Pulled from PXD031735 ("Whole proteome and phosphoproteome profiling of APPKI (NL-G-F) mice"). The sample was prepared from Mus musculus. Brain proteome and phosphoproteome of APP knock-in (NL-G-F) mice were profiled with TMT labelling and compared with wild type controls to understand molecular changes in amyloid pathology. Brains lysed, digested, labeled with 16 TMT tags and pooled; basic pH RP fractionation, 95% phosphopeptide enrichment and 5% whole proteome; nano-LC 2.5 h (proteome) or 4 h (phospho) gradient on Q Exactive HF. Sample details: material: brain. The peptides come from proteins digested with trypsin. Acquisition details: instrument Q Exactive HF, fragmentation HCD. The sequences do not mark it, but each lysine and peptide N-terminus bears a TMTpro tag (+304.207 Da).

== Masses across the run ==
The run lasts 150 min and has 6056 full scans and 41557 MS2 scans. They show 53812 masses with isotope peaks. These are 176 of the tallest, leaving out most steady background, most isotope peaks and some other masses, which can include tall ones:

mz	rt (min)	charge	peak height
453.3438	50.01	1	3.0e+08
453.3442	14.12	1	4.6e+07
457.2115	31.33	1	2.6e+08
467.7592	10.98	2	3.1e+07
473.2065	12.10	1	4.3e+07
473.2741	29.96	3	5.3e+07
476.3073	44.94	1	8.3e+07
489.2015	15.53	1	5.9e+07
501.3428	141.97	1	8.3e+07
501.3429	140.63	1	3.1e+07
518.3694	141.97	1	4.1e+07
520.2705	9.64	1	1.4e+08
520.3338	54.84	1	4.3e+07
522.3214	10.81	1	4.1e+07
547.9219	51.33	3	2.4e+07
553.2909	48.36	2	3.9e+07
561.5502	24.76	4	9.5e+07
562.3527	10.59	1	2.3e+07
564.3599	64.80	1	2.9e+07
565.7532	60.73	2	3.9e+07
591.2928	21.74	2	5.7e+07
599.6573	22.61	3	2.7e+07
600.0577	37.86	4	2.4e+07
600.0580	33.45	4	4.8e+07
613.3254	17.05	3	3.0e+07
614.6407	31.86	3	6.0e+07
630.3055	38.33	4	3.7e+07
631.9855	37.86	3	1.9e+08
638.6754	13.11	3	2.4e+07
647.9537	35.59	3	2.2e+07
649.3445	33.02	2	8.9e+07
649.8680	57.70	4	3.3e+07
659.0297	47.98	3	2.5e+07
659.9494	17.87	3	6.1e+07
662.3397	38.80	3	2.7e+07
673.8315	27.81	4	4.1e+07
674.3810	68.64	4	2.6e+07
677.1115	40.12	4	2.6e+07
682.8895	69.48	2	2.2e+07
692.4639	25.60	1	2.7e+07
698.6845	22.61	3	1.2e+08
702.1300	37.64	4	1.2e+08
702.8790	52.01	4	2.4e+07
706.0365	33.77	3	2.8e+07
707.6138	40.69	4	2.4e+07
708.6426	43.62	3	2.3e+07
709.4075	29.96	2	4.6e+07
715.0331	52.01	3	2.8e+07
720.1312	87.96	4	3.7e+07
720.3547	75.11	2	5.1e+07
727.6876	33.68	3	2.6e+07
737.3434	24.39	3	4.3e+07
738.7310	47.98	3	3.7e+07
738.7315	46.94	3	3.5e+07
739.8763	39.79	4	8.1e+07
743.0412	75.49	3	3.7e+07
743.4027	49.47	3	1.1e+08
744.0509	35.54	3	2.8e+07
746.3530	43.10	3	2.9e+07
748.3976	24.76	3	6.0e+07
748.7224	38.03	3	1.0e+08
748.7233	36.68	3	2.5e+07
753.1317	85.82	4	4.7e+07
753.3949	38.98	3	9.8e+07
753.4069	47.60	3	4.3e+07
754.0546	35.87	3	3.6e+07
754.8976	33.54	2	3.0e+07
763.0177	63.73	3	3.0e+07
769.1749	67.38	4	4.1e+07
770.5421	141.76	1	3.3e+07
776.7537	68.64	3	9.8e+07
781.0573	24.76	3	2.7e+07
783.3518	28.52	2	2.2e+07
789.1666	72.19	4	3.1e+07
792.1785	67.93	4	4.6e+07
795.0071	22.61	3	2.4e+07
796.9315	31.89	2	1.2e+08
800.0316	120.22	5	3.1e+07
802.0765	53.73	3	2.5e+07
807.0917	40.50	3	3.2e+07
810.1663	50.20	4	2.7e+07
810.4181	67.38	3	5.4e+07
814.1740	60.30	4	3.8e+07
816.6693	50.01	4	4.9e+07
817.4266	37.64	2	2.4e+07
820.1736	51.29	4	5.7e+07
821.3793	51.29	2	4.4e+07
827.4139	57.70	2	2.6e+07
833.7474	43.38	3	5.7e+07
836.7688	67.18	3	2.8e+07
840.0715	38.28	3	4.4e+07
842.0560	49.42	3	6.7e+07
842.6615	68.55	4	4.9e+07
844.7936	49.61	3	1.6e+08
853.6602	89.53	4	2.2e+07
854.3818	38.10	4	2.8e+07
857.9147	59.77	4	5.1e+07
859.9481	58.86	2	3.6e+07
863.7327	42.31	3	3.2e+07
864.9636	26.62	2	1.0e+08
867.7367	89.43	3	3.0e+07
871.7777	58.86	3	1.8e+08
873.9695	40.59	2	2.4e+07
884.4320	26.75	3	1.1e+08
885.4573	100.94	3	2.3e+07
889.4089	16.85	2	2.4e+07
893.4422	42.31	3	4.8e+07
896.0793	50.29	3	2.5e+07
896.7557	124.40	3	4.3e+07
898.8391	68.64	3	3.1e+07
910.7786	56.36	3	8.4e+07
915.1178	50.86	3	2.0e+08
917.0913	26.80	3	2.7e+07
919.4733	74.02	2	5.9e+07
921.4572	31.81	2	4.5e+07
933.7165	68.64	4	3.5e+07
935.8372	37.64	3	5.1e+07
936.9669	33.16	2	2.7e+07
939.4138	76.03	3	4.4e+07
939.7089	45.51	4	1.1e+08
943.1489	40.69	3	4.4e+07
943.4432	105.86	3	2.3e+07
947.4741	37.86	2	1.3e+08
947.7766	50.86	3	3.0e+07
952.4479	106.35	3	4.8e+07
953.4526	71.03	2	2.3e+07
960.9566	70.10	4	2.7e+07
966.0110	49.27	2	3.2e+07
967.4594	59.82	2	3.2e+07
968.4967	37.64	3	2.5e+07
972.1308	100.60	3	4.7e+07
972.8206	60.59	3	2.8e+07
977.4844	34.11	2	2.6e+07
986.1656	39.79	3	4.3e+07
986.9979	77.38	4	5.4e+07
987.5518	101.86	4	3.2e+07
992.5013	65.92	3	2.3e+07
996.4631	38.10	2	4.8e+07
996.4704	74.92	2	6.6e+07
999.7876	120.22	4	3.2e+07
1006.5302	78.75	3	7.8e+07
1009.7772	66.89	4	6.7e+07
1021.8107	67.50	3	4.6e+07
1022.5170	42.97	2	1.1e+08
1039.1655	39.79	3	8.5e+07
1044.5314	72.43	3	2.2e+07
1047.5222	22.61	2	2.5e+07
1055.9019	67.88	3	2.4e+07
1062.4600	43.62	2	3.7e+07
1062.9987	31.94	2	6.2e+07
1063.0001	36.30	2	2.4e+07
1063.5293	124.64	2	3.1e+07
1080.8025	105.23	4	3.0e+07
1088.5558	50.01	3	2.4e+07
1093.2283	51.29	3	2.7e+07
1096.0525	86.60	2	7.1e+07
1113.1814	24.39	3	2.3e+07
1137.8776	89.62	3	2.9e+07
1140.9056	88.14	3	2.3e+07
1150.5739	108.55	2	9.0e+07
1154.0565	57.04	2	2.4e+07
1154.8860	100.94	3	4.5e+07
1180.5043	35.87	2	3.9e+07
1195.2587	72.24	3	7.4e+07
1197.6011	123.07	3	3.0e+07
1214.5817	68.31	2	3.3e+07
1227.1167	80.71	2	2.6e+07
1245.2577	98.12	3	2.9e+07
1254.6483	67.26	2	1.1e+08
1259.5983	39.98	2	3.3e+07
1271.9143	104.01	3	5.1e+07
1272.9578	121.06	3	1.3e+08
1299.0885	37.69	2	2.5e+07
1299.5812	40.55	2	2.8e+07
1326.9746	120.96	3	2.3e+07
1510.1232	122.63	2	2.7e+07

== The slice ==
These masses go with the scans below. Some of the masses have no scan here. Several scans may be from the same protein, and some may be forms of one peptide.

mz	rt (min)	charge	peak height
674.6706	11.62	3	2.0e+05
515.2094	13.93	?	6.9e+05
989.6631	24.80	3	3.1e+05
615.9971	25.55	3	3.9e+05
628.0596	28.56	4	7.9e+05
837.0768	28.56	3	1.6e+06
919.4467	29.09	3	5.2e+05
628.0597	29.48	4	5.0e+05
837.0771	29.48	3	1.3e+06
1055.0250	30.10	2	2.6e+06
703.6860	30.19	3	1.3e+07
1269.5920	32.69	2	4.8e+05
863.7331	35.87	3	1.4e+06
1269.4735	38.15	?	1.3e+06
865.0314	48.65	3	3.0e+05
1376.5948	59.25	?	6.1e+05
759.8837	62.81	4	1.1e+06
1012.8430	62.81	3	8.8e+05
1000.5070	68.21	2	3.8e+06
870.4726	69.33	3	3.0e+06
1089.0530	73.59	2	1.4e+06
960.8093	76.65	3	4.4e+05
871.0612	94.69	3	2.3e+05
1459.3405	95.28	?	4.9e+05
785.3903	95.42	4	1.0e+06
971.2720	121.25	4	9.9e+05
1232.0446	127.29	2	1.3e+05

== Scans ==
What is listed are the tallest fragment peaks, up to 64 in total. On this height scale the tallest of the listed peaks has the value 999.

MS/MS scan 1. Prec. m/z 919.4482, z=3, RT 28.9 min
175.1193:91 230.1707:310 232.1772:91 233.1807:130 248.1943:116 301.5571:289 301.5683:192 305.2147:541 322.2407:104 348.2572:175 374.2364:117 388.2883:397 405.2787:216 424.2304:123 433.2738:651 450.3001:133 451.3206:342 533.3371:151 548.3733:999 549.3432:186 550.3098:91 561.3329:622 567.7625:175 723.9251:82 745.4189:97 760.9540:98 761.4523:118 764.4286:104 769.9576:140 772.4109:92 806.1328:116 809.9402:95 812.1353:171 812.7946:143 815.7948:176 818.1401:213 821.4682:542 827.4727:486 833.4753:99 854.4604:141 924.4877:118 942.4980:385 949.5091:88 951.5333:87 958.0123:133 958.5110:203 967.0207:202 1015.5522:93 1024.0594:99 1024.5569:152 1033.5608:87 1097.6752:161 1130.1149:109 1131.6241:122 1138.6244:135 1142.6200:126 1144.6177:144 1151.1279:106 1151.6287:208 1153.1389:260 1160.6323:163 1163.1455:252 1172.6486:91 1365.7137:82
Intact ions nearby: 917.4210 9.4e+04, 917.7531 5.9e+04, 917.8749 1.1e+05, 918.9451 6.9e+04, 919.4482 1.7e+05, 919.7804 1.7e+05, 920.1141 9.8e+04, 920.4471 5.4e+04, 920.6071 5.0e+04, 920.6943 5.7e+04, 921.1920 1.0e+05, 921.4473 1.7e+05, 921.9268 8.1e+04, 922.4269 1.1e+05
Possible sequences:
1. QQPSQS(ph)PRTS(ph)PNRLS(ph)PK (confidence 0.60)
2. QQPSQS(ph)PRT(ph)SPNRLS(ph)PK (confidence 0.10)
Localization is not certain.
Annotation under the best match: y2 = 548.3733; b1 = 433.2738; b2 = 561.3329; tag ion = 305.2147; b6-H3PO4 = 942.4980; y1 = 451.3206; a1 = 405.2787; y7-H3PO4++ = 549.3432; y7-H3PO4 = 1097.6752; a2 = 533.3371; b4 = 745.4189; y11-H3PO4++ = 809.9402; y9-H3PO4 = 1365.7137

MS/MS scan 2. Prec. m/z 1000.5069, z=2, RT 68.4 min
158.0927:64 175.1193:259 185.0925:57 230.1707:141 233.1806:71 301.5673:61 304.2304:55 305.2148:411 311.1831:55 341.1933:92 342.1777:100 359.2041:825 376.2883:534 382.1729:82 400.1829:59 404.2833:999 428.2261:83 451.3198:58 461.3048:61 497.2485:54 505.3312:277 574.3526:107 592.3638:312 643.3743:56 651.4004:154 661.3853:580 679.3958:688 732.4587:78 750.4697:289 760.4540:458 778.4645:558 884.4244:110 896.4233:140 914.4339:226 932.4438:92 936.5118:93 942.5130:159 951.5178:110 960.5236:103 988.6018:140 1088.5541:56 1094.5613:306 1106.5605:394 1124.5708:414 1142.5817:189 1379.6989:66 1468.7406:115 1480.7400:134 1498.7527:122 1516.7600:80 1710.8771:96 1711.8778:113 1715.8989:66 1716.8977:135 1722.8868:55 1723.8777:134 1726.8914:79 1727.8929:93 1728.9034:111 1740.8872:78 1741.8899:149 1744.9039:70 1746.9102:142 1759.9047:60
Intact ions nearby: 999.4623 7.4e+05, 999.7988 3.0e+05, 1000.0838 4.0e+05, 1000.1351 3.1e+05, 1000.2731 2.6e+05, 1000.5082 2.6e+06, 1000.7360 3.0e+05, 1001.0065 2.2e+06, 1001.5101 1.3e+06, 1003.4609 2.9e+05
Possible sequences:
1. VTSSVPLPSGGTSS(ph)PSR (confidence 0.90)
Annotation: b1 = 404.2833; y3 = 359.2041; b4 = 679.3958; b4-H2O = 661.3853; b5 = 778.4645; a1 = 376.2883; b5-H2O = 760.4540; y12-H3PO4 = 1124.5708; tag ion = 305.2148; b3 = 592.3638; a5 = 750.4697; b2 = 505.3312; y1 = 175.1193; y10-H3PO4 = 914.4339; a4 = 651.4004; b7 = 988.6018; y16-H3PO4 = 1498.7527; precursor-H3PO4++ = 951.5178; b3-H2O = 574.3526; y3-NH3 = 342.1777; y3-H2O = 341.1933; y4-H3PO4 = 428.2261; y1-NH3 = 158.0927; PSGGT internal = 400.1829; PS internal = 185.0925

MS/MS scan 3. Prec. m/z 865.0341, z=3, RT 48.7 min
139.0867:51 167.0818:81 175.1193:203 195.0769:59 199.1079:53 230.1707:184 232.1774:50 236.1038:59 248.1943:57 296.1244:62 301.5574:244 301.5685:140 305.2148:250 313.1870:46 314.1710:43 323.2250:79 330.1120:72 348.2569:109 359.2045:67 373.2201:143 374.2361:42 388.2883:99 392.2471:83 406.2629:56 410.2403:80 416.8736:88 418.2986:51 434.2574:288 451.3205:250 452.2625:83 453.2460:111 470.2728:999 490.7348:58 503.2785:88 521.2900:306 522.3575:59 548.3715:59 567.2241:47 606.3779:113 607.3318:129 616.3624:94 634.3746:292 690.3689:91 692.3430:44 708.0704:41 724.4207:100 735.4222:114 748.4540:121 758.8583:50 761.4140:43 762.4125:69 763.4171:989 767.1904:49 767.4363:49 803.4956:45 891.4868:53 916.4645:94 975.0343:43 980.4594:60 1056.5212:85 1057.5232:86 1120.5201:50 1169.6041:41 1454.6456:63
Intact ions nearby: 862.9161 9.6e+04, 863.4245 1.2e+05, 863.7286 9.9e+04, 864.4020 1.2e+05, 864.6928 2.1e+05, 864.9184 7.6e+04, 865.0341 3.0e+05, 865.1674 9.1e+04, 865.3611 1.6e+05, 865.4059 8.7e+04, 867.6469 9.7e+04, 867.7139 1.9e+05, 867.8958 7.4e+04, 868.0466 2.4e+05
Possible sequences:
1. ESLEPSS(ph)MEAS(ph)PEM(ox)HPPTR as its M+1 isotope (confidence 0.50)
2. ESLEPS(ph)SMEAS(ph)PEM(ox)HPPTR as its M+1 isotope (confidence 0.40)
Localization is not certain.
Annotation under the best match: y4 = 470.2728; b4 = 763.4171; b2 = 521.2900; b3 = 634.3746; b1 = 434.2574; tag ion = 305.2148; y1 = 175.1193; y3 = 373.2201; y5 = 607.3318; a4 = 735.4222; a3 = 606.3779; y4-NH3 = 453.2460; b3-H2O = 616.3624; y8-CH4SO = 916.4645; y6-CH4SO = 690.3689; b2-H2O = 503.2785; y4-H2O = 452.2625; y8 = 980.4594; y8++ = 490.7348; a1 = 406.2629; PT internal = 199.1079; y10-H3PO4 = 1120.5201

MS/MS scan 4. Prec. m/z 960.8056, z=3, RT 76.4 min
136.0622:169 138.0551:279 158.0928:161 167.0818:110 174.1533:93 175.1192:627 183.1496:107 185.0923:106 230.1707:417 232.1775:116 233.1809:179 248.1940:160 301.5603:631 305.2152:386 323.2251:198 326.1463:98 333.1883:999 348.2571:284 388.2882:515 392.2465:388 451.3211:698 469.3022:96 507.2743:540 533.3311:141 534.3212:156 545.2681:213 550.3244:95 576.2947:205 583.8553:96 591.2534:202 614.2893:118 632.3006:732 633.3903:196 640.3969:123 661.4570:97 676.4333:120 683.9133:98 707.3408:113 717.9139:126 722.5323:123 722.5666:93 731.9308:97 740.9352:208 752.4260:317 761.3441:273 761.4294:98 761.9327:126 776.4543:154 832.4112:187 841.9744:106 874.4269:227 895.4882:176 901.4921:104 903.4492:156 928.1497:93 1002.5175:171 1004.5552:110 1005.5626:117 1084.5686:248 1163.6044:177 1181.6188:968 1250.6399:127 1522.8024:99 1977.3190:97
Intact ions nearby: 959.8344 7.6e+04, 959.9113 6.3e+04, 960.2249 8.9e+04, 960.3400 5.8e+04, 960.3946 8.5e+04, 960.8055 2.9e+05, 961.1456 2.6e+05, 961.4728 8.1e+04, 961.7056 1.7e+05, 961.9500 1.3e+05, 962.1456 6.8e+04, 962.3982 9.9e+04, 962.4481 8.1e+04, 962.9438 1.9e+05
Possible sequences:
1. SDS(ph)QQAVKS(ph)PPLLESPDASR (confidence 0.99)
Annotation: y3 = 333.1883; y11 = 1181.6188; y6 = 632.3006; y1 = 175.1192; b2 = 507.2743; b1 = 392.2465; tag ion = 305.2152; y7 = 761.3441; y10 = 1084.5686; y8 = 874.4269; y5 = 545.2681; b3-H3PO4 = 576.2947; b5-H3PO4 = 832.4112; y11-H2O = 1163.6044; b7-H3PO4 = 1002.5175; y1-NH3 = 158.0928; b6-H3PO4 = 903.4492; y12-H3PO4 = 1250.6399; b8-H3PO4++ = 717.9139; y6-H2O = 614.2893; SP-H2O internal = 167.0818; SP internal = 185.0923; y13-H3PO4++ = 841.9744; PPLLE internal = 550.3244; precursor-H3PO4+++ = 928.1497

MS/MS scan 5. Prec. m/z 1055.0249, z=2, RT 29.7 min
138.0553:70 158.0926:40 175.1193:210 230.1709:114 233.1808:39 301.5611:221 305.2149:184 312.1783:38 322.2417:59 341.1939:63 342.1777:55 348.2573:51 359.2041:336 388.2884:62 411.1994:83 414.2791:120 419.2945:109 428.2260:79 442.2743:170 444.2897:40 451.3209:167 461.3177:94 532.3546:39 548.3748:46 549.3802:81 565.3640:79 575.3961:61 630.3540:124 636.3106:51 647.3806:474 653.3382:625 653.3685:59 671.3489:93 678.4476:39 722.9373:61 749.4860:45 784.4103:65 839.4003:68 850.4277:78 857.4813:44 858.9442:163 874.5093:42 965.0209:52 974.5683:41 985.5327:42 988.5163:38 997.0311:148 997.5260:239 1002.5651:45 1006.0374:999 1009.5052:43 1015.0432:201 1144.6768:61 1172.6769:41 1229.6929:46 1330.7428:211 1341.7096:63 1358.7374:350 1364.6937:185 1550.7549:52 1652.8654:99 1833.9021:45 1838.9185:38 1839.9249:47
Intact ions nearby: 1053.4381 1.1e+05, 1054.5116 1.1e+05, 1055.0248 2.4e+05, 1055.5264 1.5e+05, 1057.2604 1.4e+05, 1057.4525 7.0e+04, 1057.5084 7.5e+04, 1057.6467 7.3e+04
Possible sequences:
1. RADLNQGIGEPQS(ph)PSR (confidence 0.99)
Annotation: precursor-H3PO4++ = 1006.0374; y6-H3PO4 = 653.3382; b3 = 647.3806; b10 = 1358.7374; y3 = 359.2041; a10 = 1330.7428; y1 = 175.1193; y13-H3PO4 = 1364.6937; tag ion = 305.2149; b3-NH3 = 630.3540; b13-H3PO4 = 1652.8654; b1 = 461.3177; y4-H3PO4 = 428.2260; y8-H3PO4 = 839.4003; y3-H2O = 341.1939; b10-NH3 = 1341.7096; a8 = 1144.6768; y3-NH3 = 342.1777; y15-H3PO4 = 1550.7549; b9 = 1229.6929; b6 = 1002.5651; b5-NH3 = 857.4813; y10-H3PO4 = 1009.5052; b5 = 874.5093; b6-NH3 = 985.5327; a6 = 974.5683; b8 = 1172.6769; y1-NH3 = 158.0926; b2 = 532.3546

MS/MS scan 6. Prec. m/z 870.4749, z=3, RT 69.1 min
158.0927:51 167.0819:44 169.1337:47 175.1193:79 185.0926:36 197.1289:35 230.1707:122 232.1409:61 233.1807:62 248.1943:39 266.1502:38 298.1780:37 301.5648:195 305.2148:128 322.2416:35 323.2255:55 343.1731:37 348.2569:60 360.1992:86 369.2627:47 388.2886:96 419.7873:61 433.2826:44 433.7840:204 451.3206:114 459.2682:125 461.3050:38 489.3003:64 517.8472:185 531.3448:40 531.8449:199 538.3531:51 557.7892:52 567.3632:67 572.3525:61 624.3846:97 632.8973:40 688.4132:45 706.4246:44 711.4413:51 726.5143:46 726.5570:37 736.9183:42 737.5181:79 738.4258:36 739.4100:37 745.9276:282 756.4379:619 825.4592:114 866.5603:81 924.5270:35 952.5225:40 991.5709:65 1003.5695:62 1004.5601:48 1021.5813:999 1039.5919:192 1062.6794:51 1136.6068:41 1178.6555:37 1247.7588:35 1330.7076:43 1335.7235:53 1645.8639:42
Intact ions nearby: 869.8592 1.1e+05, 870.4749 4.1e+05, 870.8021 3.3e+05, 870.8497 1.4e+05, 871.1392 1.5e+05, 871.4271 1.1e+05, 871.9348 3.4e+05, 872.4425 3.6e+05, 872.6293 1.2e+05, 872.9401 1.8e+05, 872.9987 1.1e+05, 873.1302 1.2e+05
Possible sequences:
1. KEPVANQDPVS(ph)PSLVQGR (confidence 0.99)
Annotation: y10-H3PO4 = 1021.5813; y7 = 756.4379; b8++ = 745.9276; b2++ = 433.7840; b4++ = 531.8449; tag ion = 305.2148; y4 = 459.2682; y8-H3PO4 = 825.4592; b6++ = 624.3846; y3 = 360.1992; b2 = 866.5603; y1 = 175.1193; b1 = 737.5181; b5++ = 567.3632; y2 = 232.1409; y5 = 572.3525; y1-NH3 = 158.0927; b4 = 1062.6794; PV-CO internal = 169.1337; b1++ = 369.2627; b7++ = 688.4132; PS-H2O internal = 167.0819; b8-H2O++ = 736.9183; y16-H3PO4 = 1645.8639; y11-H3PO4 = 1136.6068; y3-NH3 = 343.1731; y7-NH3 = 739.4100; PSL internal = 298.1780; PS internal = 185.0926; y7-H2O = 738.4258; PV internal = 197.1289; b6 = 1247.7588; y9-H3PO4 = 924.5270

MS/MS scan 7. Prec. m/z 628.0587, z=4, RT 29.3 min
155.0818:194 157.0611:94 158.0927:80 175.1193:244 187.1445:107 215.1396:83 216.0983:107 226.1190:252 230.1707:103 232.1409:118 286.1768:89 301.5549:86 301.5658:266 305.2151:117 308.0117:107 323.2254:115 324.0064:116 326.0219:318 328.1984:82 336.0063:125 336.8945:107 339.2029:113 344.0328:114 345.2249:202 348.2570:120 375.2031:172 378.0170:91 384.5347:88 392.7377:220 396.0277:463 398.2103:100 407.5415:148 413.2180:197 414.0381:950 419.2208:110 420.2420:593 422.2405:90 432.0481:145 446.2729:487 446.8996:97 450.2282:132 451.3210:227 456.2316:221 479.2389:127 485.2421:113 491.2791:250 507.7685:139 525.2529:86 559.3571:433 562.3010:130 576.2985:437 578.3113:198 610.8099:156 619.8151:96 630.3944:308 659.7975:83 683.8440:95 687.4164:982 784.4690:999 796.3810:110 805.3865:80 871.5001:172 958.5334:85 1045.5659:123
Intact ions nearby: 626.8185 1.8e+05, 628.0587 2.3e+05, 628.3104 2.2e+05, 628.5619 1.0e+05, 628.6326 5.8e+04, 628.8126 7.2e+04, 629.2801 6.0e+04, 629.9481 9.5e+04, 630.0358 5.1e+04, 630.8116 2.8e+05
Possible sequences:
1. DASPGRGS(ph)HSQSSSPGALTLGR (confidence 0.95)
Annotation: y8 = 784.4690; y7 = 687.4164; b1 = 420.2420; y4 = 446.2729; b9-H3PO4++ = 576.2985; y5 = 559.3571; y6 = 630.3944; PGA internal = 226.1190; b2 = 491.2791; y1 = 175.1193; y8++ = 392.7377; y3 = 345.2249; b3 = 578.3113; PG internal = 155.0818; y9 = 871.5001; b8-H3PO4++ = 507.7685; y11 = 1045.5659; y2 = 232.1409; tag ion = 305.2151; PGAL internal = 339.2029; LT-CO internal = 187.1445; SQ internal = 216.0983; b10-H3PO4++ = 619.8151; b11-H3PO4++ = 683.8440; ALT internal = 286.1768; y10 = 958.5334; LT internal = 215.1396; b10-H2O++ = 659.7975; y3-NH3 = 328.1984; y1-NH3 = 158.0927

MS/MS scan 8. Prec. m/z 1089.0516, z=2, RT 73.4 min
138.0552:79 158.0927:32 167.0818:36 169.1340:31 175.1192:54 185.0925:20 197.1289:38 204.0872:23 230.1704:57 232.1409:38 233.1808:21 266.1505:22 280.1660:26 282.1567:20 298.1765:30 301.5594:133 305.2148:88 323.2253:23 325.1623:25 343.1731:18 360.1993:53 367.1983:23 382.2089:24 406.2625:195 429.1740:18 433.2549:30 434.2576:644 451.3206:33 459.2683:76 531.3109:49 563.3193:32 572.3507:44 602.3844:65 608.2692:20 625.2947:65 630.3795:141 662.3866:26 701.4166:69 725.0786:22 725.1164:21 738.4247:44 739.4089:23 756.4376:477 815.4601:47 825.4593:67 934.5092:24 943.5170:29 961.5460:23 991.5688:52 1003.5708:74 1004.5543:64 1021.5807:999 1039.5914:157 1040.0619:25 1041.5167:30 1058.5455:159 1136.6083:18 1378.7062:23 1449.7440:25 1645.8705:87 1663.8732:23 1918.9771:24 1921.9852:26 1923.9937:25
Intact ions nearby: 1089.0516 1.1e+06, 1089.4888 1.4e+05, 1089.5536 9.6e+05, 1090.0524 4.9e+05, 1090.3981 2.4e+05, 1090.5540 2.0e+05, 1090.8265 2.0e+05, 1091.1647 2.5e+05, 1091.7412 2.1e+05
Against scan 6, the neutral mass is about 432.31 Da lighter. Shared peaks include that scan's y1, y2, y3, y4, y5 and y7. Shifted by that mass: that scan's b2 to 434.2576 (b1 here), b4 to 630.3795 (b3 here), b6 to 815.4601 (b5 here).
Possible sequences:
1. EPVANQDPVS(ph)PSLVQGR (confidence 0.99)
Annotation: y10-H3PO4 = 1021.5807; b1 = 434.2576; y7 = 756.4376; a1 = 406.2625; b7 = 1058.5455; b3 = 630.3795; tag ion = 305.2148; y16-H3PO4 = 1645.8705; y4 = 459.2683; b4 = 701.4166; y8-H3PO4 = 825.4593; PVANQD internal = 625.2947; a3 = 602.3844; y1 = 175.1192; y3 = 360.1993; b2 = 531.3109; b5 = 815.4601; y7-H2O = 738.4247; y5 = 572.3507; PV internal = 197.1289; y2 = 232.1409; PS-H2O internal = 167.0818; y1-NH3 = 158.0927; PV-CO internal = 169.1340; b7-NH3 = 1041.5167; PSL internal = 298.1765; b6 = 943.5170; PSL-H2O internal = 280.1660; y14-H3PO4 = 1449.7440; precursor-H3PO4++ = 1040.0619; PVAN internal = 382.2089; y7-NH3 = 739.4089; y13-H3PO4 = 1378.7062; PS internal = 185.0925; y3-NH3 = 343.1731; ANQD internal = 429.1740; y11-H3PO4 = 1136.6083

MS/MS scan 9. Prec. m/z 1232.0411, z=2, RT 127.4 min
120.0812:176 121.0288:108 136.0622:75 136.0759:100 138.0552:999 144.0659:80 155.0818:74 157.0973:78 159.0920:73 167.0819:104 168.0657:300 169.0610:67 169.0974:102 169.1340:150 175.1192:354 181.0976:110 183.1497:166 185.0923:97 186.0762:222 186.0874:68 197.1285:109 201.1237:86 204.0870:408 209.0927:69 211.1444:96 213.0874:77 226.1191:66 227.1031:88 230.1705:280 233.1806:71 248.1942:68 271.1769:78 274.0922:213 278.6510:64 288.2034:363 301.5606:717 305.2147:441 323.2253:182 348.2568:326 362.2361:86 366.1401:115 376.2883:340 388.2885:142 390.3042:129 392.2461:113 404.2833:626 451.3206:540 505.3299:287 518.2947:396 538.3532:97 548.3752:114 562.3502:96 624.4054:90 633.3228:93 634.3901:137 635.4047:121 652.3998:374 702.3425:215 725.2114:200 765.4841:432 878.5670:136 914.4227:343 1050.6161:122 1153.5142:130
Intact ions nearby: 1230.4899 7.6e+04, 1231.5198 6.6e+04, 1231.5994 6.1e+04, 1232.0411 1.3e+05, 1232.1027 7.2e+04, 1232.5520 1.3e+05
Possible sequences:
1. VTFLIGDSM(ox)S(ph)PDS(ph)DTELR (confidence 0.55)
2. VTFLIGDS(ph)M(ox)SPDS(ph)DTELR (confidence 0.40)
Localization is not certain.
Annotation under the best match: b1 = 404.2833; tag ion = 305.2147; b4 = 765.4841; y4 = 518.2947; b3 = 652.3998; y2 = 288.2034; y1 = 175.1192; y8-H3PO4 = 914.4227; a1 = 376.2883; b2 = 505.3299; y6-H3PO4 = 702.3425; F immonium = 120.0812; b3-H2O = 634.3901; b5 = 878.5670; b7 = 1050.6161; y5 = 633.3228; a3 = 624.4054; y2-NH3 = 271.1769

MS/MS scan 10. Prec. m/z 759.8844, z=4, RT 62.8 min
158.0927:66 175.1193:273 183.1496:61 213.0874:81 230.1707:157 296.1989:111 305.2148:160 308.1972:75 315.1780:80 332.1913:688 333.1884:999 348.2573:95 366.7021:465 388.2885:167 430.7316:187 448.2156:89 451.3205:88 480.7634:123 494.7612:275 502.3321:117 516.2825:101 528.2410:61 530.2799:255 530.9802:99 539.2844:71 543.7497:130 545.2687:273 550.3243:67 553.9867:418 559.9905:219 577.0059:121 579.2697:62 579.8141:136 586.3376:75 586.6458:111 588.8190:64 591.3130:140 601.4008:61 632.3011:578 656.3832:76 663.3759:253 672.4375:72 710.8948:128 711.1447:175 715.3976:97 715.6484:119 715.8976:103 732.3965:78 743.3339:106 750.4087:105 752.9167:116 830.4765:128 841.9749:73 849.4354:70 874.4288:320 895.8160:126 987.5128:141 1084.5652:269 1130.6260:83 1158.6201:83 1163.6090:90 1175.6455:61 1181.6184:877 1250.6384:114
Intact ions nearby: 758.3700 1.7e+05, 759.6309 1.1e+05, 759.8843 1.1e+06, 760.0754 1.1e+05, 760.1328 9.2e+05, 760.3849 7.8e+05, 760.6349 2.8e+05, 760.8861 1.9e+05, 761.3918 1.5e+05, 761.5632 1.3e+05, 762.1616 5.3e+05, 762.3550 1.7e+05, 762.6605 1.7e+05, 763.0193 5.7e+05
Relative to scan 4, the neutral mass is about 156.11 Da heavier. Recurring here: that scan's y1, y3, y5, y6, y8, y10 and y11. Moved by the same mass: that scan's b2 to 663.3759 (b3 here).
Possible sequences:
1. RSDS(ph)QQAVKS(ph)PPLLESPDASR (confidence 0.99)
Annotation: y3 = 333.1884; y11 = 1181.6184; b3++ = 332.1913; y6 = 632.3011; b4-H3PO4++ = 366.7021; y8 = 874.4288; b6-H3PO4++ = 494.7612; y5 = 545.2687; y1 = 175.1193; y10 = 1084.5652; b7-H3PO4++ = 530.2799; b3 = 663.3759; b5-H3PO4++ = 430.7316; tag ion = 305.2148; y9 = 987.5128; y11++ = 591.3130; b8-H3PO4++ = 579.8141; b6++ = 543.7497; y12-H3PO4 = 1250.6384; y7-H2O = 743.3339; y11-H2O = 1163.6090; y4 = 448.2156; b8-H3PO4 = 1158.6201; PD internal = 213.0874; y3-H2O = 315.1780; b4-H3PO4 = 732.3965; PPL internal = 308.1972; y13-H3PO4++ = 841.9749; PPLLE internal = 550.3243; y1-NH3 = 158.0927; b7++ = 579.2697; y5-NH3 = 528.2410

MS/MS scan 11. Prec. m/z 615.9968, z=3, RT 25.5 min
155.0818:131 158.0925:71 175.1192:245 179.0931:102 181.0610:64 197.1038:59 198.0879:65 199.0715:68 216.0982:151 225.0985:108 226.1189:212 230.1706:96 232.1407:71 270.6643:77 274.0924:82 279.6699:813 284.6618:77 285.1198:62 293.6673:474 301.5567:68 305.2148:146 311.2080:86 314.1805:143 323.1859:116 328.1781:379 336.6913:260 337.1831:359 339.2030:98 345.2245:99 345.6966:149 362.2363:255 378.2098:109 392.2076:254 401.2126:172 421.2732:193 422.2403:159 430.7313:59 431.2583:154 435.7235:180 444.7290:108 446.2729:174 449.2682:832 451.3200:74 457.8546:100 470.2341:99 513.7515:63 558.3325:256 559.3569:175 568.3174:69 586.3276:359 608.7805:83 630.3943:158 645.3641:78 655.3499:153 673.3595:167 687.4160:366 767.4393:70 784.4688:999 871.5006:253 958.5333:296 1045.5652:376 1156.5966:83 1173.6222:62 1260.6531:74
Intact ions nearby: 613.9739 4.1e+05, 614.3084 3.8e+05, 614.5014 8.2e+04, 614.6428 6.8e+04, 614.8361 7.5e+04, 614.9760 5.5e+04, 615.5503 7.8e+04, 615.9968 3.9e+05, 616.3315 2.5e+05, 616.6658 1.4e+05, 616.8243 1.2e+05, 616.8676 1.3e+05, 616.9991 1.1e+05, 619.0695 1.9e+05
Compared with scan 7, the neutral mass is about 663.24 Da lighter. Recurring here: scan 7's y4, y5, y6, y7, y8, y9, y10 and y11.
Possible sequences:
1. GSHSQSSSPGALTLGR (confidence 0.99)
Annotation: y8 = 784.4688; b2 = 449.2682; b3++ = 293.6673; b4-H2O++ = 328.1781; y11 = 1045.5652; y7 = 687.4160; b4++ = 337.1831; b3 = 586.3276; y10 = 958.5333; a3 = 558.3325; b1 = 362.2363; b5-H2O++ = 392.2076; y9 = 871.5006; y1 = 175.1192; PGA internal = 226.1189; a2 = 421.2732; b6-H2O++ = 435.7235; y5 = 559.3569; y4 = 446.2729; b5++ = 401.2126; b4 = 673.3595; y6 = 630.3943; b2-H2O = 431.2583; b4-H2O = 655.3499; SQ internal = 216.0982; tag ion = 305.2148; PG internal = 155.0818; b6++ = 444.7290; SH internal = 225.0985; y3 = 345.2245; PGAL internal = 339.2030; y12-NH3 = 1156.5966; a4 = 645.3641; b3-H2O++ = 284.6618; y13 = 1260.6531; y1-NH3 = 158.0925; y2 = 232.1407; y8-NH3 = 767.4393; b3-H2O = 568.3174; SQ-H2O internal = 198.0879; y12 = 1173.6222; SH-CO internal = 197.1038

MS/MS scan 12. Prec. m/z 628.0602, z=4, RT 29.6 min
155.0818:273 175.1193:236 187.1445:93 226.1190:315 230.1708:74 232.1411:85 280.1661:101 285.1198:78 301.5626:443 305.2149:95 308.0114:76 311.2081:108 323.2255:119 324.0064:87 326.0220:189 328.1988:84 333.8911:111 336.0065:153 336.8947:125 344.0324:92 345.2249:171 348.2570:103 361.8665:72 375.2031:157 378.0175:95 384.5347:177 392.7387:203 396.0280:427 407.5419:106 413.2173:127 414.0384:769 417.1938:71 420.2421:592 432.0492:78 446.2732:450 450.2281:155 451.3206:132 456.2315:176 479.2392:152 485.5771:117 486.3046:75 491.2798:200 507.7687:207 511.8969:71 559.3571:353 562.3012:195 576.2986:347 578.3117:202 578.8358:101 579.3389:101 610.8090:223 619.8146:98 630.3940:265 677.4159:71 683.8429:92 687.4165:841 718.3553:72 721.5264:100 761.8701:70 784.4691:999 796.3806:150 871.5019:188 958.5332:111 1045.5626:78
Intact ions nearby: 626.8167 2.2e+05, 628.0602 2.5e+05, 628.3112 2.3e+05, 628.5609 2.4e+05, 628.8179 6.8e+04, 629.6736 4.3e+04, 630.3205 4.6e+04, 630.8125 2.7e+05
Same precursor as scan 7 and at about the same time. The peaks in common include scan 7's y5, y6, y7, y8, y8++, y9, y10 and y11.
Possible sequences:
1. DASPGRGS(ph)HSQSSSPGALTLGR (confidence 0.90)
2. DAS(ph)PGRGSHSQSSSPGALTLGR (confidence 0.05)
Localization is not certain.
Annotation under the best match: y8 = 784.4691; y7 = 687.4165; b1 = 420.2421; y4 = 446.2732; y5 = 559.3571; b9-H3PO4++ = 576.2986; PGA internal = 226.1190; PG internal = 155.0818; y6 = 630.3940; y1 = 175.1193; b8-H3PO4++ = 507.7687; y8++ = 392.7387; b3 = 578.3117; b2 = 491.2798; y9 = 871.5019; y3 = 345.2249; y10 = 958.5332; b10-H3PO4++ = 619.8146; tag ion = 305.2149; b11-H3PO4++ = 683.8429; y2 = 232.1411; y3-NH3 = 328.1988; y11 = 1045.5626; b9+++ = 417.1938

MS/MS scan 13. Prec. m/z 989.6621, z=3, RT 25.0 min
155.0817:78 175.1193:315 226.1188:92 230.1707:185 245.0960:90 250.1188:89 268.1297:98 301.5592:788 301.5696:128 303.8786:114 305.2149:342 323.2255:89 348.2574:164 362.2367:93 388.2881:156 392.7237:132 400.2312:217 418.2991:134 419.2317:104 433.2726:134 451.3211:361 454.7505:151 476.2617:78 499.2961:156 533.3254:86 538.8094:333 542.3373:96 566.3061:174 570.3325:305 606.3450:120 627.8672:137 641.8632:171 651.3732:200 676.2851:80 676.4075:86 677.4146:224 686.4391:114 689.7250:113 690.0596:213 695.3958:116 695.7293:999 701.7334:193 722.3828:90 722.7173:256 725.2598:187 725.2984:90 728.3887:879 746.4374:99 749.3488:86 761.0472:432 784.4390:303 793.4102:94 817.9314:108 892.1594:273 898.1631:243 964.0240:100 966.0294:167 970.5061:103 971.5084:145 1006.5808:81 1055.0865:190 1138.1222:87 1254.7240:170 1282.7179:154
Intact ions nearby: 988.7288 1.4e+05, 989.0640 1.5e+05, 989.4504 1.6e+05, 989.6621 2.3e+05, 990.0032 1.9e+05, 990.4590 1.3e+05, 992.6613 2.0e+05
Possible sequences: none found

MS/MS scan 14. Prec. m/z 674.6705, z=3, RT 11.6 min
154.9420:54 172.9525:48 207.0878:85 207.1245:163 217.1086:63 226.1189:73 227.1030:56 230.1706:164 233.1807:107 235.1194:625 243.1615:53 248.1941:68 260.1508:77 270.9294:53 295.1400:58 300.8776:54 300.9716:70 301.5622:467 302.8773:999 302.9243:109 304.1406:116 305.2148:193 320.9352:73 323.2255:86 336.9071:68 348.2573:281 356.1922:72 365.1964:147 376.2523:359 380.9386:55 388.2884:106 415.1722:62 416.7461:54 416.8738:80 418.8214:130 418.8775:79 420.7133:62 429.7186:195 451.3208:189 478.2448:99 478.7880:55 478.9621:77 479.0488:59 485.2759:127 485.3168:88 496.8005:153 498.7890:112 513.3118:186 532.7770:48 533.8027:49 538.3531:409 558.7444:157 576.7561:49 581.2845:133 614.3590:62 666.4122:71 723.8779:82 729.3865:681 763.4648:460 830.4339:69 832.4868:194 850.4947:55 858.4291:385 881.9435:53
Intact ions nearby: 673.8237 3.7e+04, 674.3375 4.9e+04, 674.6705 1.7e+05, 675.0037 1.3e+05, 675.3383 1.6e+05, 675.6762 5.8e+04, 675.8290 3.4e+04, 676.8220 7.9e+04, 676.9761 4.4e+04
Possible sequences:
1. AHTDEPHS(ph)PQSK (confidence 0.99)
Annotation: b4 = 729.3865; PH internal = 235.1194; y4 = 763.4648; y2 = 538.3531; b5 = 858.4291; b1 = 376.2523; a1 = 348.2573; b5++ = 429.7186; y5-H3PO4 = 832.4868; tag ion = 305.2148; y1 = 451.3208; b2 = 513.3118; PH-CO internal = 207.1245; b4++ = 365.1964; b8-H3PO4++ = 581.2845; y6-H3PO4++ = 485.2759; b6++ = 478.2448; a2 = 485.3168; PQ internal = 226.1189; b4-H2O++ = 356.1922; y3 = 666.4122; a5 = 830.4339; b3 = 614.3590; b5-H2O++ = 420.7133; EP internal = 227.1030; y5-H3PO4++ = 416.7461; y7-H3PO4++ = 533.8027

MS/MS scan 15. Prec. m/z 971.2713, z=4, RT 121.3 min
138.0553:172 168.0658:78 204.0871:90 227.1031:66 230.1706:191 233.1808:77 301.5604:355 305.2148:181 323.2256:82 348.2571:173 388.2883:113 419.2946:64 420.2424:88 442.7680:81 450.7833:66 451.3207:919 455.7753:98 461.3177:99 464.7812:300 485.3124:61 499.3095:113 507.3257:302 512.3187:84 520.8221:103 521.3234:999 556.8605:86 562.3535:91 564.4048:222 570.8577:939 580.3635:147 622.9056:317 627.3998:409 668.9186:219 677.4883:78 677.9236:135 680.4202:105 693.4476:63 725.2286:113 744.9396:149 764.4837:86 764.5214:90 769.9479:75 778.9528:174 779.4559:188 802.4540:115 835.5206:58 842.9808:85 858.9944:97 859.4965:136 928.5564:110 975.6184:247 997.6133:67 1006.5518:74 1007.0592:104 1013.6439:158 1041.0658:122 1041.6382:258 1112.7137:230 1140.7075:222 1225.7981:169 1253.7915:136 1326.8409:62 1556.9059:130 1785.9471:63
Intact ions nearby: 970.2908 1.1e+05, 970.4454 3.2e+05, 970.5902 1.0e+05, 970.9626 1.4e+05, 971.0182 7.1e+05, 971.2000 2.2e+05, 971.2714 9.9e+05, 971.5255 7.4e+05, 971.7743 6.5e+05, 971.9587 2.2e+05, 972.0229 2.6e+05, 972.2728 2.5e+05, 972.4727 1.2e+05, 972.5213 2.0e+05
Possible sequences:
1. RPTPATLVLTSDQSS(ph)PEIDEDRIPNSLLK as its M+1 isotope (confidence 0.90)
2. RPTPATLVLTSDQS(ph)SPEIDEDRIPNSLLK as its M+1 isotope (confidence 0.05)
Localization is not certain.
Annotation under the best match: b7++ = 521.3234; b8++ = 570.8577; y1 = 451.3207; b9++ = 627.3998; y8++ = 622.9056; b6++ = 464.7812; b7 = 1041.6382; y6 = 975.6184; a8 = 1112.7137; b8 = 1140.7075; y2 = 564.4048; b10-H2O++ = 668.9186; b12++ isotope = 779.4559; tag ion = 305.2148; b12++ = 778.9528; a9 = 1225.7981; a7 = 1013.6439; y10++ = 744.9396; b9 = 1253.7915; y12++ isotope = 859.4965; b10++ = 677.9236; b12 = 1556.9059; y11++ = 802.4540; b6 = 928.5564; y9++ = 680.4202; y15-H3PO4++ isotope = 1007.0592; b1 = 461.3177; b6-H2O++ = 455.7753; y12++ = 858.9944; y4 = 764.5214; b13++ = 842.9808; b7-H2O++ = 512.3187; y3 = 677.4883; b12-H2O++ = 769.9479; y15-H3PO4++ = 1006.5518; PE internal = 227.1031

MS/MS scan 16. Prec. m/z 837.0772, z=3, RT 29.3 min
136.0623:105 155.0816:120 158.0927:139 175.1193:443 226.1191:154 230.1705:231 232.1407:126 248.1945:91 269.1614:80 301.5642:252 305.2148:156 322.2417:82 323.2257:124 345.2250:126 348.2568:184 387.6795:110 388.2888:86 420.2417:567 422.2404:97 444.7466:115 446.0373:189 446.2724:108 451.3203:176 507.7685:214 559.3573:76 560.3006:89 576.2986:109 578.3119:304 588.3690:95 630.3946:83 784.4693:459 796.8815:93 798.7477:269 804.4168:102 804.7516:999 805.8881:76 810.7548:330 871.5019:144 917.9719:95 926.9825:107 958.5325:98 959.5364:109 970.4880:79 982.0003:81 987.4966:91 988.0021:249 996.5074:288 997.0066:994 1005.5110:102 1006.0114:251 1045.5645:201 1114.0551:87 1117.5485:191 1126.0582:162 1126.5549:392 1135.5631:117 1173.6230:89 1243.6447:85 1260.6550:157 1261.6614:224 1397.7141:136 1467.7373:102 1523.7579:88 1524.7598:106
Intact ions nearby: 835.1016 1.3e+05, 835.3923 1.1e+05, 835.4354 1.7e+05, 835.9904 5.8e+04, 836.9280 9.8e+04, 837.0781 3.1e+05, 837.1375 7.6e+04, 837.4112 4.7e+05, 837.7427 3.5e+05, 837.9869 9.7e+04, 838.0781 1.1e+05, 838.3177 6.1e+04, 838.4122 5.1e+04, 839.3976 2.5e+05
The same neutral mass as scan 12, at another charge and at about the same time. Recurring here: that scan's y3, y4, y5, y6, y8, y9, y10 and y11.
Possible sequences:
1. DASPGRGS(ph)HSQSSSPGALTLGR (confidence 0.98)
Annotation: b1 = 420.2417; y8 = 784.4693; y1 = 175.1193; b3 = 578.3119; y21-H3PO4++ = 996.5074; y13 isotope = 1261.6614; b8-H3PO4++ = 507.7685; y11 = 1045.5645; y13 = 1260.6550; tag ion = 305.2148; PGA internal = 226.1191; y9 = 871.5019; y1-NH3 = 158.0927; y14 = 1397.7141; y3 = 345.2250; y2 = 232.1407; b6++ = 444.7466; y10 isotope = 959.5364; b9-H3PO4++ = 576.2986; y4 = 446.2724; y16-H3PO4 isotope = 1524.7598; precursor-H3PO4+++ = 804.4168; y10 = 958.5325; b3-H2O = 560.3006; y12 = 1173.6230; y16-H3PO4 = 1523.7579; y6 = 630.3946; y5 = 559.3573

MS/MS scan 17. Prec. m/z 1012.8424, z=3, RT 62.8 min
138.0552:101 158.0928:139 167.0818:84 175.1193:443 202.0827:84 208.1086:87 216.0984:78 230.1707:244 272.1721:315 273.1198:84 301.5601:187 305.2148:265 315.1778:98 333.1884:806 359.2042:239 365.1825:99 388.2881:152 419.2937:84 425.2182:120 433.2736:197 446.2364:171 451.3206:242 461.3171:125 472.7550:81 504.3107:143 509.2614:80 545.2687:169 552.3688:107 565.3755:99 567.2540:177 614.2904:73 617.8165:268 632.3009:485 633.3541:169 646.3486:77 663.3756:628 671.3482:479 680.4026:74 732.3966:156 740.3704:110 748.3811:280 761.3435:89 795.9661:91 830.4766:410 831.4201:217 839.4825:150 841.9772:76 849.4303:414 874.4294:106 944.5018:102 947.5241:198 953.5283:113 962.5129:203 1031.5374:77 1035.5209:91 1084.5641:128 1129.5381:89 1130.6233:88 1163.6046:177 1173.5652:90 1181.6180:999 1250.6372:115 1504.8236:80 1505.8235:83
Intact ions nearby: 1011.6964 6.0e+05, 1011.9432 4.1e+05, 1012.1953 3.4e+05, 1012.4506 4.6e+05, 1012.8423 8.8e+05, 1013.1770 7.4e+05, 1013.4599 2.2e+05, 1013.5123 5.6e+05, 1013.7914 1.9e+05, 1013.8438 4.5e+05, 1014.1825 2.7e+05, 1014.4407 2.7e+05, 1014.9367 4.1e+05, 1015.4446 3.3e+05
Same neutral mass as scan 10, in a different charge state and at about the same time. Recurring here: scan 10's b3, y1, y3, y5, y6, y8, y10 and y11.
Possible sequences:
1. RSDS(ph)QQAVKS(ph)PPLLESPDASR (confidence 0.99)
Annotation: y11 = 1181.6180; y3 = 333.1884; b3 = 663.3756; y6 = 632.3009; y1 = 175.1193; tag ion = 305.2148; y11-H2O = 1163.6046; y5 = 545.2687; b4-H3PO4 = 732.3966; y1-NH3 = 158.0928; y10 = 1084.5641; b1 = 461.3171; y12-H3PO4 = 1250.6372; y8 = 874.4294; y3-H2O = 315.1778; b9-H3PO4++ = 795.9661; y7 = 761.3435; y4-NH3++ = 216.0984; b3-NH3 = 646.3486; y16-NH3++ = 1031.5374; y13-H3PO4++ = 841.9772; y6-H2O = 614.2904

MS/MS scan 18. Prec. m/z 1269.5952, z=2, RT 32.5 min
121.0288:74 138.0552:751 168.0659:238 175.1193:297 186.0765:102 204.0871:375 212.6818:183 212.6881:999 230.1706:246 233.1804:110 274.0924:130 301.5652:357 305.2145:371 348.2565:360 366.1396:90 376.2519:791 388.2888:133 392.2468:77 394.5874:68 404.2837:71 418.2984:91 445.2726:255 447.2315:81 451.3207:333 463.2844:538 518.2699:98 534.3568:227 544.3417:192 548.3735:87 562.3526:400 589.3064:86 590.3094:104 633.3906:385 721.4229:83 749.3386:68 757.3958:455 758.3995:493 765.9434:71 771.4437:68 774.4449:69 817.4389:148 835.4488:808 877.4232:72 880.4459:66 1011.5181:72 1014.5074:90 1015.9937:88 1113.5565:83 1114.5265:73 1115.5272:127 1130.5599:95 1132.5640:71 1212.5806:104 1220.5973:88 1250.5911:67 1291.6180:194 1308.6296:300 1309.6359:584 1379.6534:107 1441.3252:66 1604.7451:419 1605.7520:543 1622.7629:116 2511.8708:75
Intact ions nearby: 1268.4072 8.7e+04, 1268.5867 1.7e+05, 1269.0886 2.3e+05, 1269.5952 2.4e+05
Possible sequences: no peptide assigned

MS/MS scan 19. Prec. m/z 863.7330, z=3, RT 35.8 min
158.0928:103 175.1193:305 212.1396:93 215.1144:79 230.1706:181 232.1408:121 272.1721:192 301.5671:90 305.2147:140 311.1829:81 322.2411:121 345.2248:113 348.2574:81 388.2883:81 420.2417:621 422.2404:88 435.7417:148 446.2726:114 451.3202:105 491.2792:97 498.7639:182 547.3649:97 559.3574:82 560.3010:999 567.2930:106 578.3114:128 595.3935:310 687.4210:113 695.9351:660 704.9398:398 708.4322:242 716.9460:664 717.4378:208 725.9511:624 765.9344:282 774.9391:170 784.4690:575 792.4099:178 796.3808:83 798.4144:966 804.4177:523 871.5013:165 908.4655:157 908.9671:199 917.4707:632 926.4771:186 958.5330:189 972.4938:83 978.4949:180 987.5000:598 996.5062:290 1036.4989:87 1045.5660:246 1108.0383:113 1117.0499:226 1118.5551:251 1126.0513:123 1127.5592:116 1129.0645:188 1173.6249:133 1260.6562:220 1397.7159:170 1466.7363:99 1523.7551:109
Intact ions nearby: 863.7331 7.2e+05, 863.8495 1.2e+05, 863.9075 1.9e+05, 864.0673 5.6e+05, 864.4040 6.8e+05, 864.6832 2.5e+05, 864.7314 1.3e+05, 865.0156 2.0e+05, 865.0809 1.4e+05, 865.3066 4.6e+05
Against scan 12, this peptide measures about 79.97 Da heavier. Recurring here: scan 12's y3, y4, y5, y7, y8, y9, y10 and y11.
Possible sequences:
1. DAS(ph)PGRGS(ph)HSQSSSPGALTLGR (confidence 0.98)
Annotation: b3-H3PO4 = 560.3010; y19-H3PO4++ = 917.4707; b1 = 420.2417; y8 = 784.4690; y1 = 175.1193; y11 = 1045.5660; y13 = 1260.6562; y10 = 958.5330; y14 = 1397.7159; y9 = 871.5013; b6-H3PO4++ = 435.7417; tag ion = 305.2147; y12 = 1173.6249; y12-H2O++ = 578.3114; y2 = 232.1408; y4 = 446.2726; y7 = 687.4210; y3 = 345.2248; y16-H3PO4 = 1523.7551; y1-NH3 = 158.0928; y15-H3PO4 = 1466.7363; b2 = 491.2792; y5 = 559.3574; PGR internal = 311.1829; y2-NH3 = 215.1144

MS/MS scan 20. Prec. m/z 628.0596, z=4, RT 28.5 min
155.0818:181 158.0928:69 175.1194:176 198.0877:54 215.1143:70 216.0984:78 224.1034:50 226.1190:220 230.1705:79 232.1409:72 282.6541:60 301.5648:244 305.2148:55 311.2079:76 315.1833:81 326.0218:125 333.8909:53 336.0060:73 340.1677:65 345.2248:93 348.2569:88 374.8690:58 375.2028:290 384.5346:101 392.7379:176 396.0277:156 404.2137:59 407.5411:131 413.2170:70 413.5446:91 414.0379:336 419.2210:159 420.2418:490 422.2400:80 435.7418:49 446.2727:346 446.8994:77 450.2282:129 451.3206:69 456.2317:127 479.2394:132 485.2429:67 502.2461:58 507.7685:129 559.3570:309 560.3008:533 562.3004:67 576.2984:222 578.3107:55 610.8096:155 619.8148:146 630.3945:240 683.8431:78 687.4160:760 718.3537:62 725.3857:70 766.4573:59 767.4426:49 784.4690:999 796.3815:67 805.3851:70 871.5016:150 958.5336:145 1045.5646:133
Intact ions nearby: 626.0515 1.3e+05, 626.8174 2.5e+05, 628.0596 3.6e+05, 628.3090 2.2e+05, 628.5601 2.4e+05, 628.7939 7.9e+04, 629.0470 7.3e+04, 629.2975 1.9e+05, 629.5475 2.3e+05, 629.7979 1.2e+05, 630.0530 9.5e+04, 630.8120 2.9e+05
The same neutral mass as scan 16, in a different charge state. A modification may sit on another residue here, which would move the fragments between the two sites. The peaks in common include scan 16's y3, y4, y5, y6, y8, y9, y10 and y11.
Possible sequences:
1. DAS(ph)PGRGSHSQSSSPGALTLGR (confidence 0.85)
2. DASPGRGS(ph)HSQSSSPGALTLGR (confidence 0.15)
Localization is not certain.
Annotation under the best match: y8 = 784.4690; y7 = 687.4160; b3-H3PO4 = 560.3008; b1 = 420.2418; y4 = 446.2727; y5 = 559.3570; y6 = 630.3945; b9-H3PO4++ = 576.2984; PGA internal = 226.1190; PG internal = 155.0818; y8++ = 392.7379; y1 = 175.1194; y9 = 871.5016; b10-H3PO4++ = 619.8148; y10 = 958.5336; y11 = 1045.5646; b8-H3PO4++ = 507.7685; y3 = 345.2248; b11-H3PO4++ = 683.8431; SQ internal = 216.0984; y2 = 232.1409; y2-NH3 = 215.1143; y1-NH3 = 158.0928; y8-H2O = 766.4573; y12-H2O++ = 578.3107; tag ion = 305.2148; SQ-H2O internal = 198.0877; b6-H3PO4++ = 435.7418; y8-NH3 = 767.4426

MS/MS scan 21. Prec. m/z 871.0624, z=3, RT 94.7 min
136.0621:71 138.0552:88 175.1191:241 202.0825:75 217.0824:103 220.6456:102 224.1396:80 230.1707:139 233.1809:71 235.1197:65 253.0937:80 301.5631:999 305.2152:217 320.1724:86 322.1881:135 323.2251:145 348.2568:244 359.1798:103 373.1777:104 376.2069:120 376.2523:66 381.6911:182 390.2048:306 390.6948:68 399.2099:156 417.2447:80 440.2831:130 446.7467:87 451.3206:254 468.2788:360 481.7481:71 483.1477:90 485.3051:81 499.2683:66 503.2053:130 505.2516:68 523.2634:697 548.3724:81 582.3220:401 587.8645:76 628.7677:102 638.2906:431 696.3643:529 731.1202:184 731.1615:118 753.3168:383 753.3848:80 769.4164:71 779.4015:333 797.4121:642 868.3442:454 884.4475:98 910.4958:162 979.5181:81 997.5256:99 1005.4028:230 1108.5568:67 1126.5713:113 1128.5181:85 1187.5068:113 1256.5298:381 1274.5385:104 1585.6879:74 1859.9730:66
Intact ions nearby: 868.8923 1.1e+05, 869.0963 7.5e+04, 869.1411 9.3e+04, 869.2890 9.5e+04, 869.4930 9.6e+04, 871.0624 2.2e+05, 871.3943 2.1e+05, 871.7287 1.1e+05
Possible sequences:
1. YNNTISELSS(ph)LHDDDSNFR (confidence 0.85)
2. YNNTISELS(ph)SLHDDDSNFR (confidence 0.15)
Localization is not certain.
Annotation under the best match: y4 = 523.2634; b4 = 797.4121; b3 = 696.3643; y7 = 868.3442; y5 = 638.2906; b2 = 582.3220; y6 = 753.3168; b1 = 468.2788; b4-H2O = 779.4015; y1 = 175.1191; y8 = 1005.4028; tag ion = 305.2152; b5 = 910.4958; y2 = 322.1881; a1 = 440.2831; y8++ = 503.2053; y10-H3PO4 = 1187.5068; b7 = 1126.5713; y11-H3PO4 = 1274.5385; SE internal = 217.0824; b6 = 997.5256; HDDD internal = 483.1477; b6-H2O = 979.5181; HD internal = 253.0937; SN internal = 202.0825; a4 = 769.4164; y4-H2O = 505.2516; b7-H2O = 1108.5568

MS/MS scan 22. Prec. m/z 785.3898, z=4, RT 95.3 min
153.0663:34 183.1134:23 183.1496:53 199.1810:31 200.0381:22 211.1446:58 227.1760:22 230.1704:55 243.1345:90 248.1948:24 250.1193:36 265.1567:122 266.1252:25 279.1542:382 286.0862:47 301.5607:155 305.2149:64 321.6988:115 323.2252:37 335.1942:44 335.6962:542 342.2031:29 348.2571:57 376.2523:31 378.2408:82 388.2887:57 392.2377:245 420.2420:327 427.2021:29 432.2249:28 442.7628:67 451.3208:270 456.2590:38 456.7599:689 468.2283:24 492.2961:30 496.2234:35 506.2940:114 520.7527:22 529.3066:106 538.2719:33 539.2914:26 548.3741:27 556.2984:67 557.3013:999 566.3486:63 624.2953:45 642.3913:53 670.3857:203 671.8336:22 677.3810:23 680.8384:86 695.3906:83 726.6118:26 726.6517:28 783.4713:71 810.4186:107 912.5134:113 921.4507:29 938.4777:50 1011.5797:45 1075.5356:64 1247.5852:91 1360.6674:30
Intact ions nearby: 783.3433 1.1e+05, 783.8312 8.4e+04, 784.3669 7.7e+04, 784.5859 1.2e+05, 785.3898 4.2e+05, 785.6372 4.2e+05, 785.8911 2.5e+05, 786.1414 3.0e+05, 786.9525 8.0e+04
Possible sequences:
1. DHIIEVVGSS(ph)M(ox)PLIGDHQDEDK (confidence 0.50)
2. DHIIEVVGS(ph)SM(ox)PLIGDHQDEDK (confidence 0.50)
Localization is not certain.
Annotation under the best match: b2 = 557.3013; b5++ = 456.7599; b3++ = 335.6962; b2++ = 279.1542; b1 = 420.2420; y1 = 451.3208; b4++ = 392.2377; b3 = 670.3857; b6++ = 506.2940; b5 = 912.5134; y4 = 810.4186; a2 = 529.3066; y8 = 1247.5852; IE internal = 243.1345; y9++ = 680.8384; y3 = 695.3906; b4 = 783.4713; y6 = 1075.5356; tag ion = 305.2149; y2 = 566.3486; PL internal = 211.1446; a3 = 642.3913; PL-CO internal = 183.1496; y5 = 938.4777; y8++ = 624.2953; b6 = 1011.5797; y6++ = 538.2719; II-CO internal = 199.1810; y9 = 1360.6674; IEV internal = 342.2031; y5-NH3 = 921.4507; b2-H2O = 539.2914; HQ internal = 266.1252; y3-H2O = 677.3810; y9-H2O++ = 671.8336; II internal = 227.1760

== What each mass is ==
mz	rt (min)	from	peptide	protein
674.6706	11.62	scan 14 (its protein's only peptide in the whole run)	AHTDEPHS(ph)PQSK	Elac2 (rests on one peptide)
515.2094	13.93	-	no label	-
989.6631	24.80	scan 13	no label	-
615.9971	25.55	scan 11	GSHSQSSSPGALTLGR	Syn1
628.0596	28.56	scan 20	DAS(ph)PGRGSHSQSSSPGALTLGR (site uncertain)	Syn1
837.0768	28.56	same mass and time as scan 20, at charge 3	DAS(ph)PGRGSHSQSSSPGALTLGR (site uncertain)	Syn1
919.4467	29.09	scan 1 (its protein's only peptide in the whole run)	QQPSQS(ph)PRTS(ph)PNRLS(ph)PK (uncertain)	Elac2, if the peptide is right (rests on one peptide)
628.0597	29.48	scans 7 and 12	DASPGRGS(ph)HSQSSSPGALTLGR	Syn1
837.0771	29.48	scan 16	DASPGRGS(ph)HSQSSSPGALTLGR	Syn1
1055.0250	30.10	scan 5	RADLNQGIGEPQS(ph)PSR	Efhd2
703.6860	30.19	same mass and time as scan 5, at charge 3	RADLNQGIGEPQS(ph)PSR	Efhd2
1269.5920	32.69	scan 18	no label	-
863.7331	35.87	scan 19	DAS(ph)PGRGS(ph)HSQSSSPGALTLGR	Syn1
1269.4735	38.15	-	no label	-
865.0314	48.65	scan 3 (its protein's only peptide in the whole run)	ESLEPSS(ph)MEAS(ph)PEM(ox)HPPTR as its M+1 isotope (site uncertain)	Begain (rests on one peptide)
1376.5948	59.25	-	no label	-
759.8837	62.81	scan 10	RSDS(ph)QQAVKS(ph)PPLLESPDASR	Snx17
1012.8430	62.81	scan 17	RSDS(ph)QQAVKS(ph)PPLLESPDASR	Snx17
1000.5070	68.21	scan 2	VTSSVPLPSGGTSS(ph)PSR	Snx17
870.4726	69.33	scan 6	KEPVANQDPVS(ph)PSLVQGR	Chrm2
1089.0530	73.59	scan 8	EPVANQDPVS(ph)PSLVQGR	Chrm2
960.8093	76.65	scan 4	SDS(ph)QQAVKS(ph)PPLLESPDASR	Snx17
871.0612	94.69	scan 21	YNNTISELSS(ph)LHDDDSNFR (site uncertain)	Ildr2
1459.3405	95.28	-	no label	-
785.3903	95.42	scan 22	DHIIEVVGSS(ph)M(ox)PLIGDHQDEDK (site uncertain)	Syn1
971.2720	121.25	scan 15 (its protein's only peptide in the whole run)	RPTPATLVLTSDQSS(ph)PEIDEDRIPNSLLK as its M+1 isotope (site uncertain)	Ppp1r1a (rests on one peptide)
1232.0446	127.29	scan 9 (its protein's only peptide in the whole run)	VTFLIGDSM(ox)S(ph)PDS(ph)DTELR (site uncertain)	Fnip1 (rests on one peptide)

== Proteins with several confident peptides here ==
- Scans 2, 4, 10 and 17: 3 peptides of Sorting nexin-17 (Snx17, Q8BVL3). These scans cover residues 323-339 and 406-426 of its 470 residues.
- Scans 6 and 8: 2 peptides of Muscarinic acetylcholine receptor M2 (Chrm2, Q9ERZ4). These scans cover residues 222-239 of its 466 residues.
- Scans 7, 11, 12, 16, 19, 20 and 22: 3 peptides of Synapsin-1 (Syn1, O88935). These scans cover residues 382-403 and 425-446 of its 706 residues.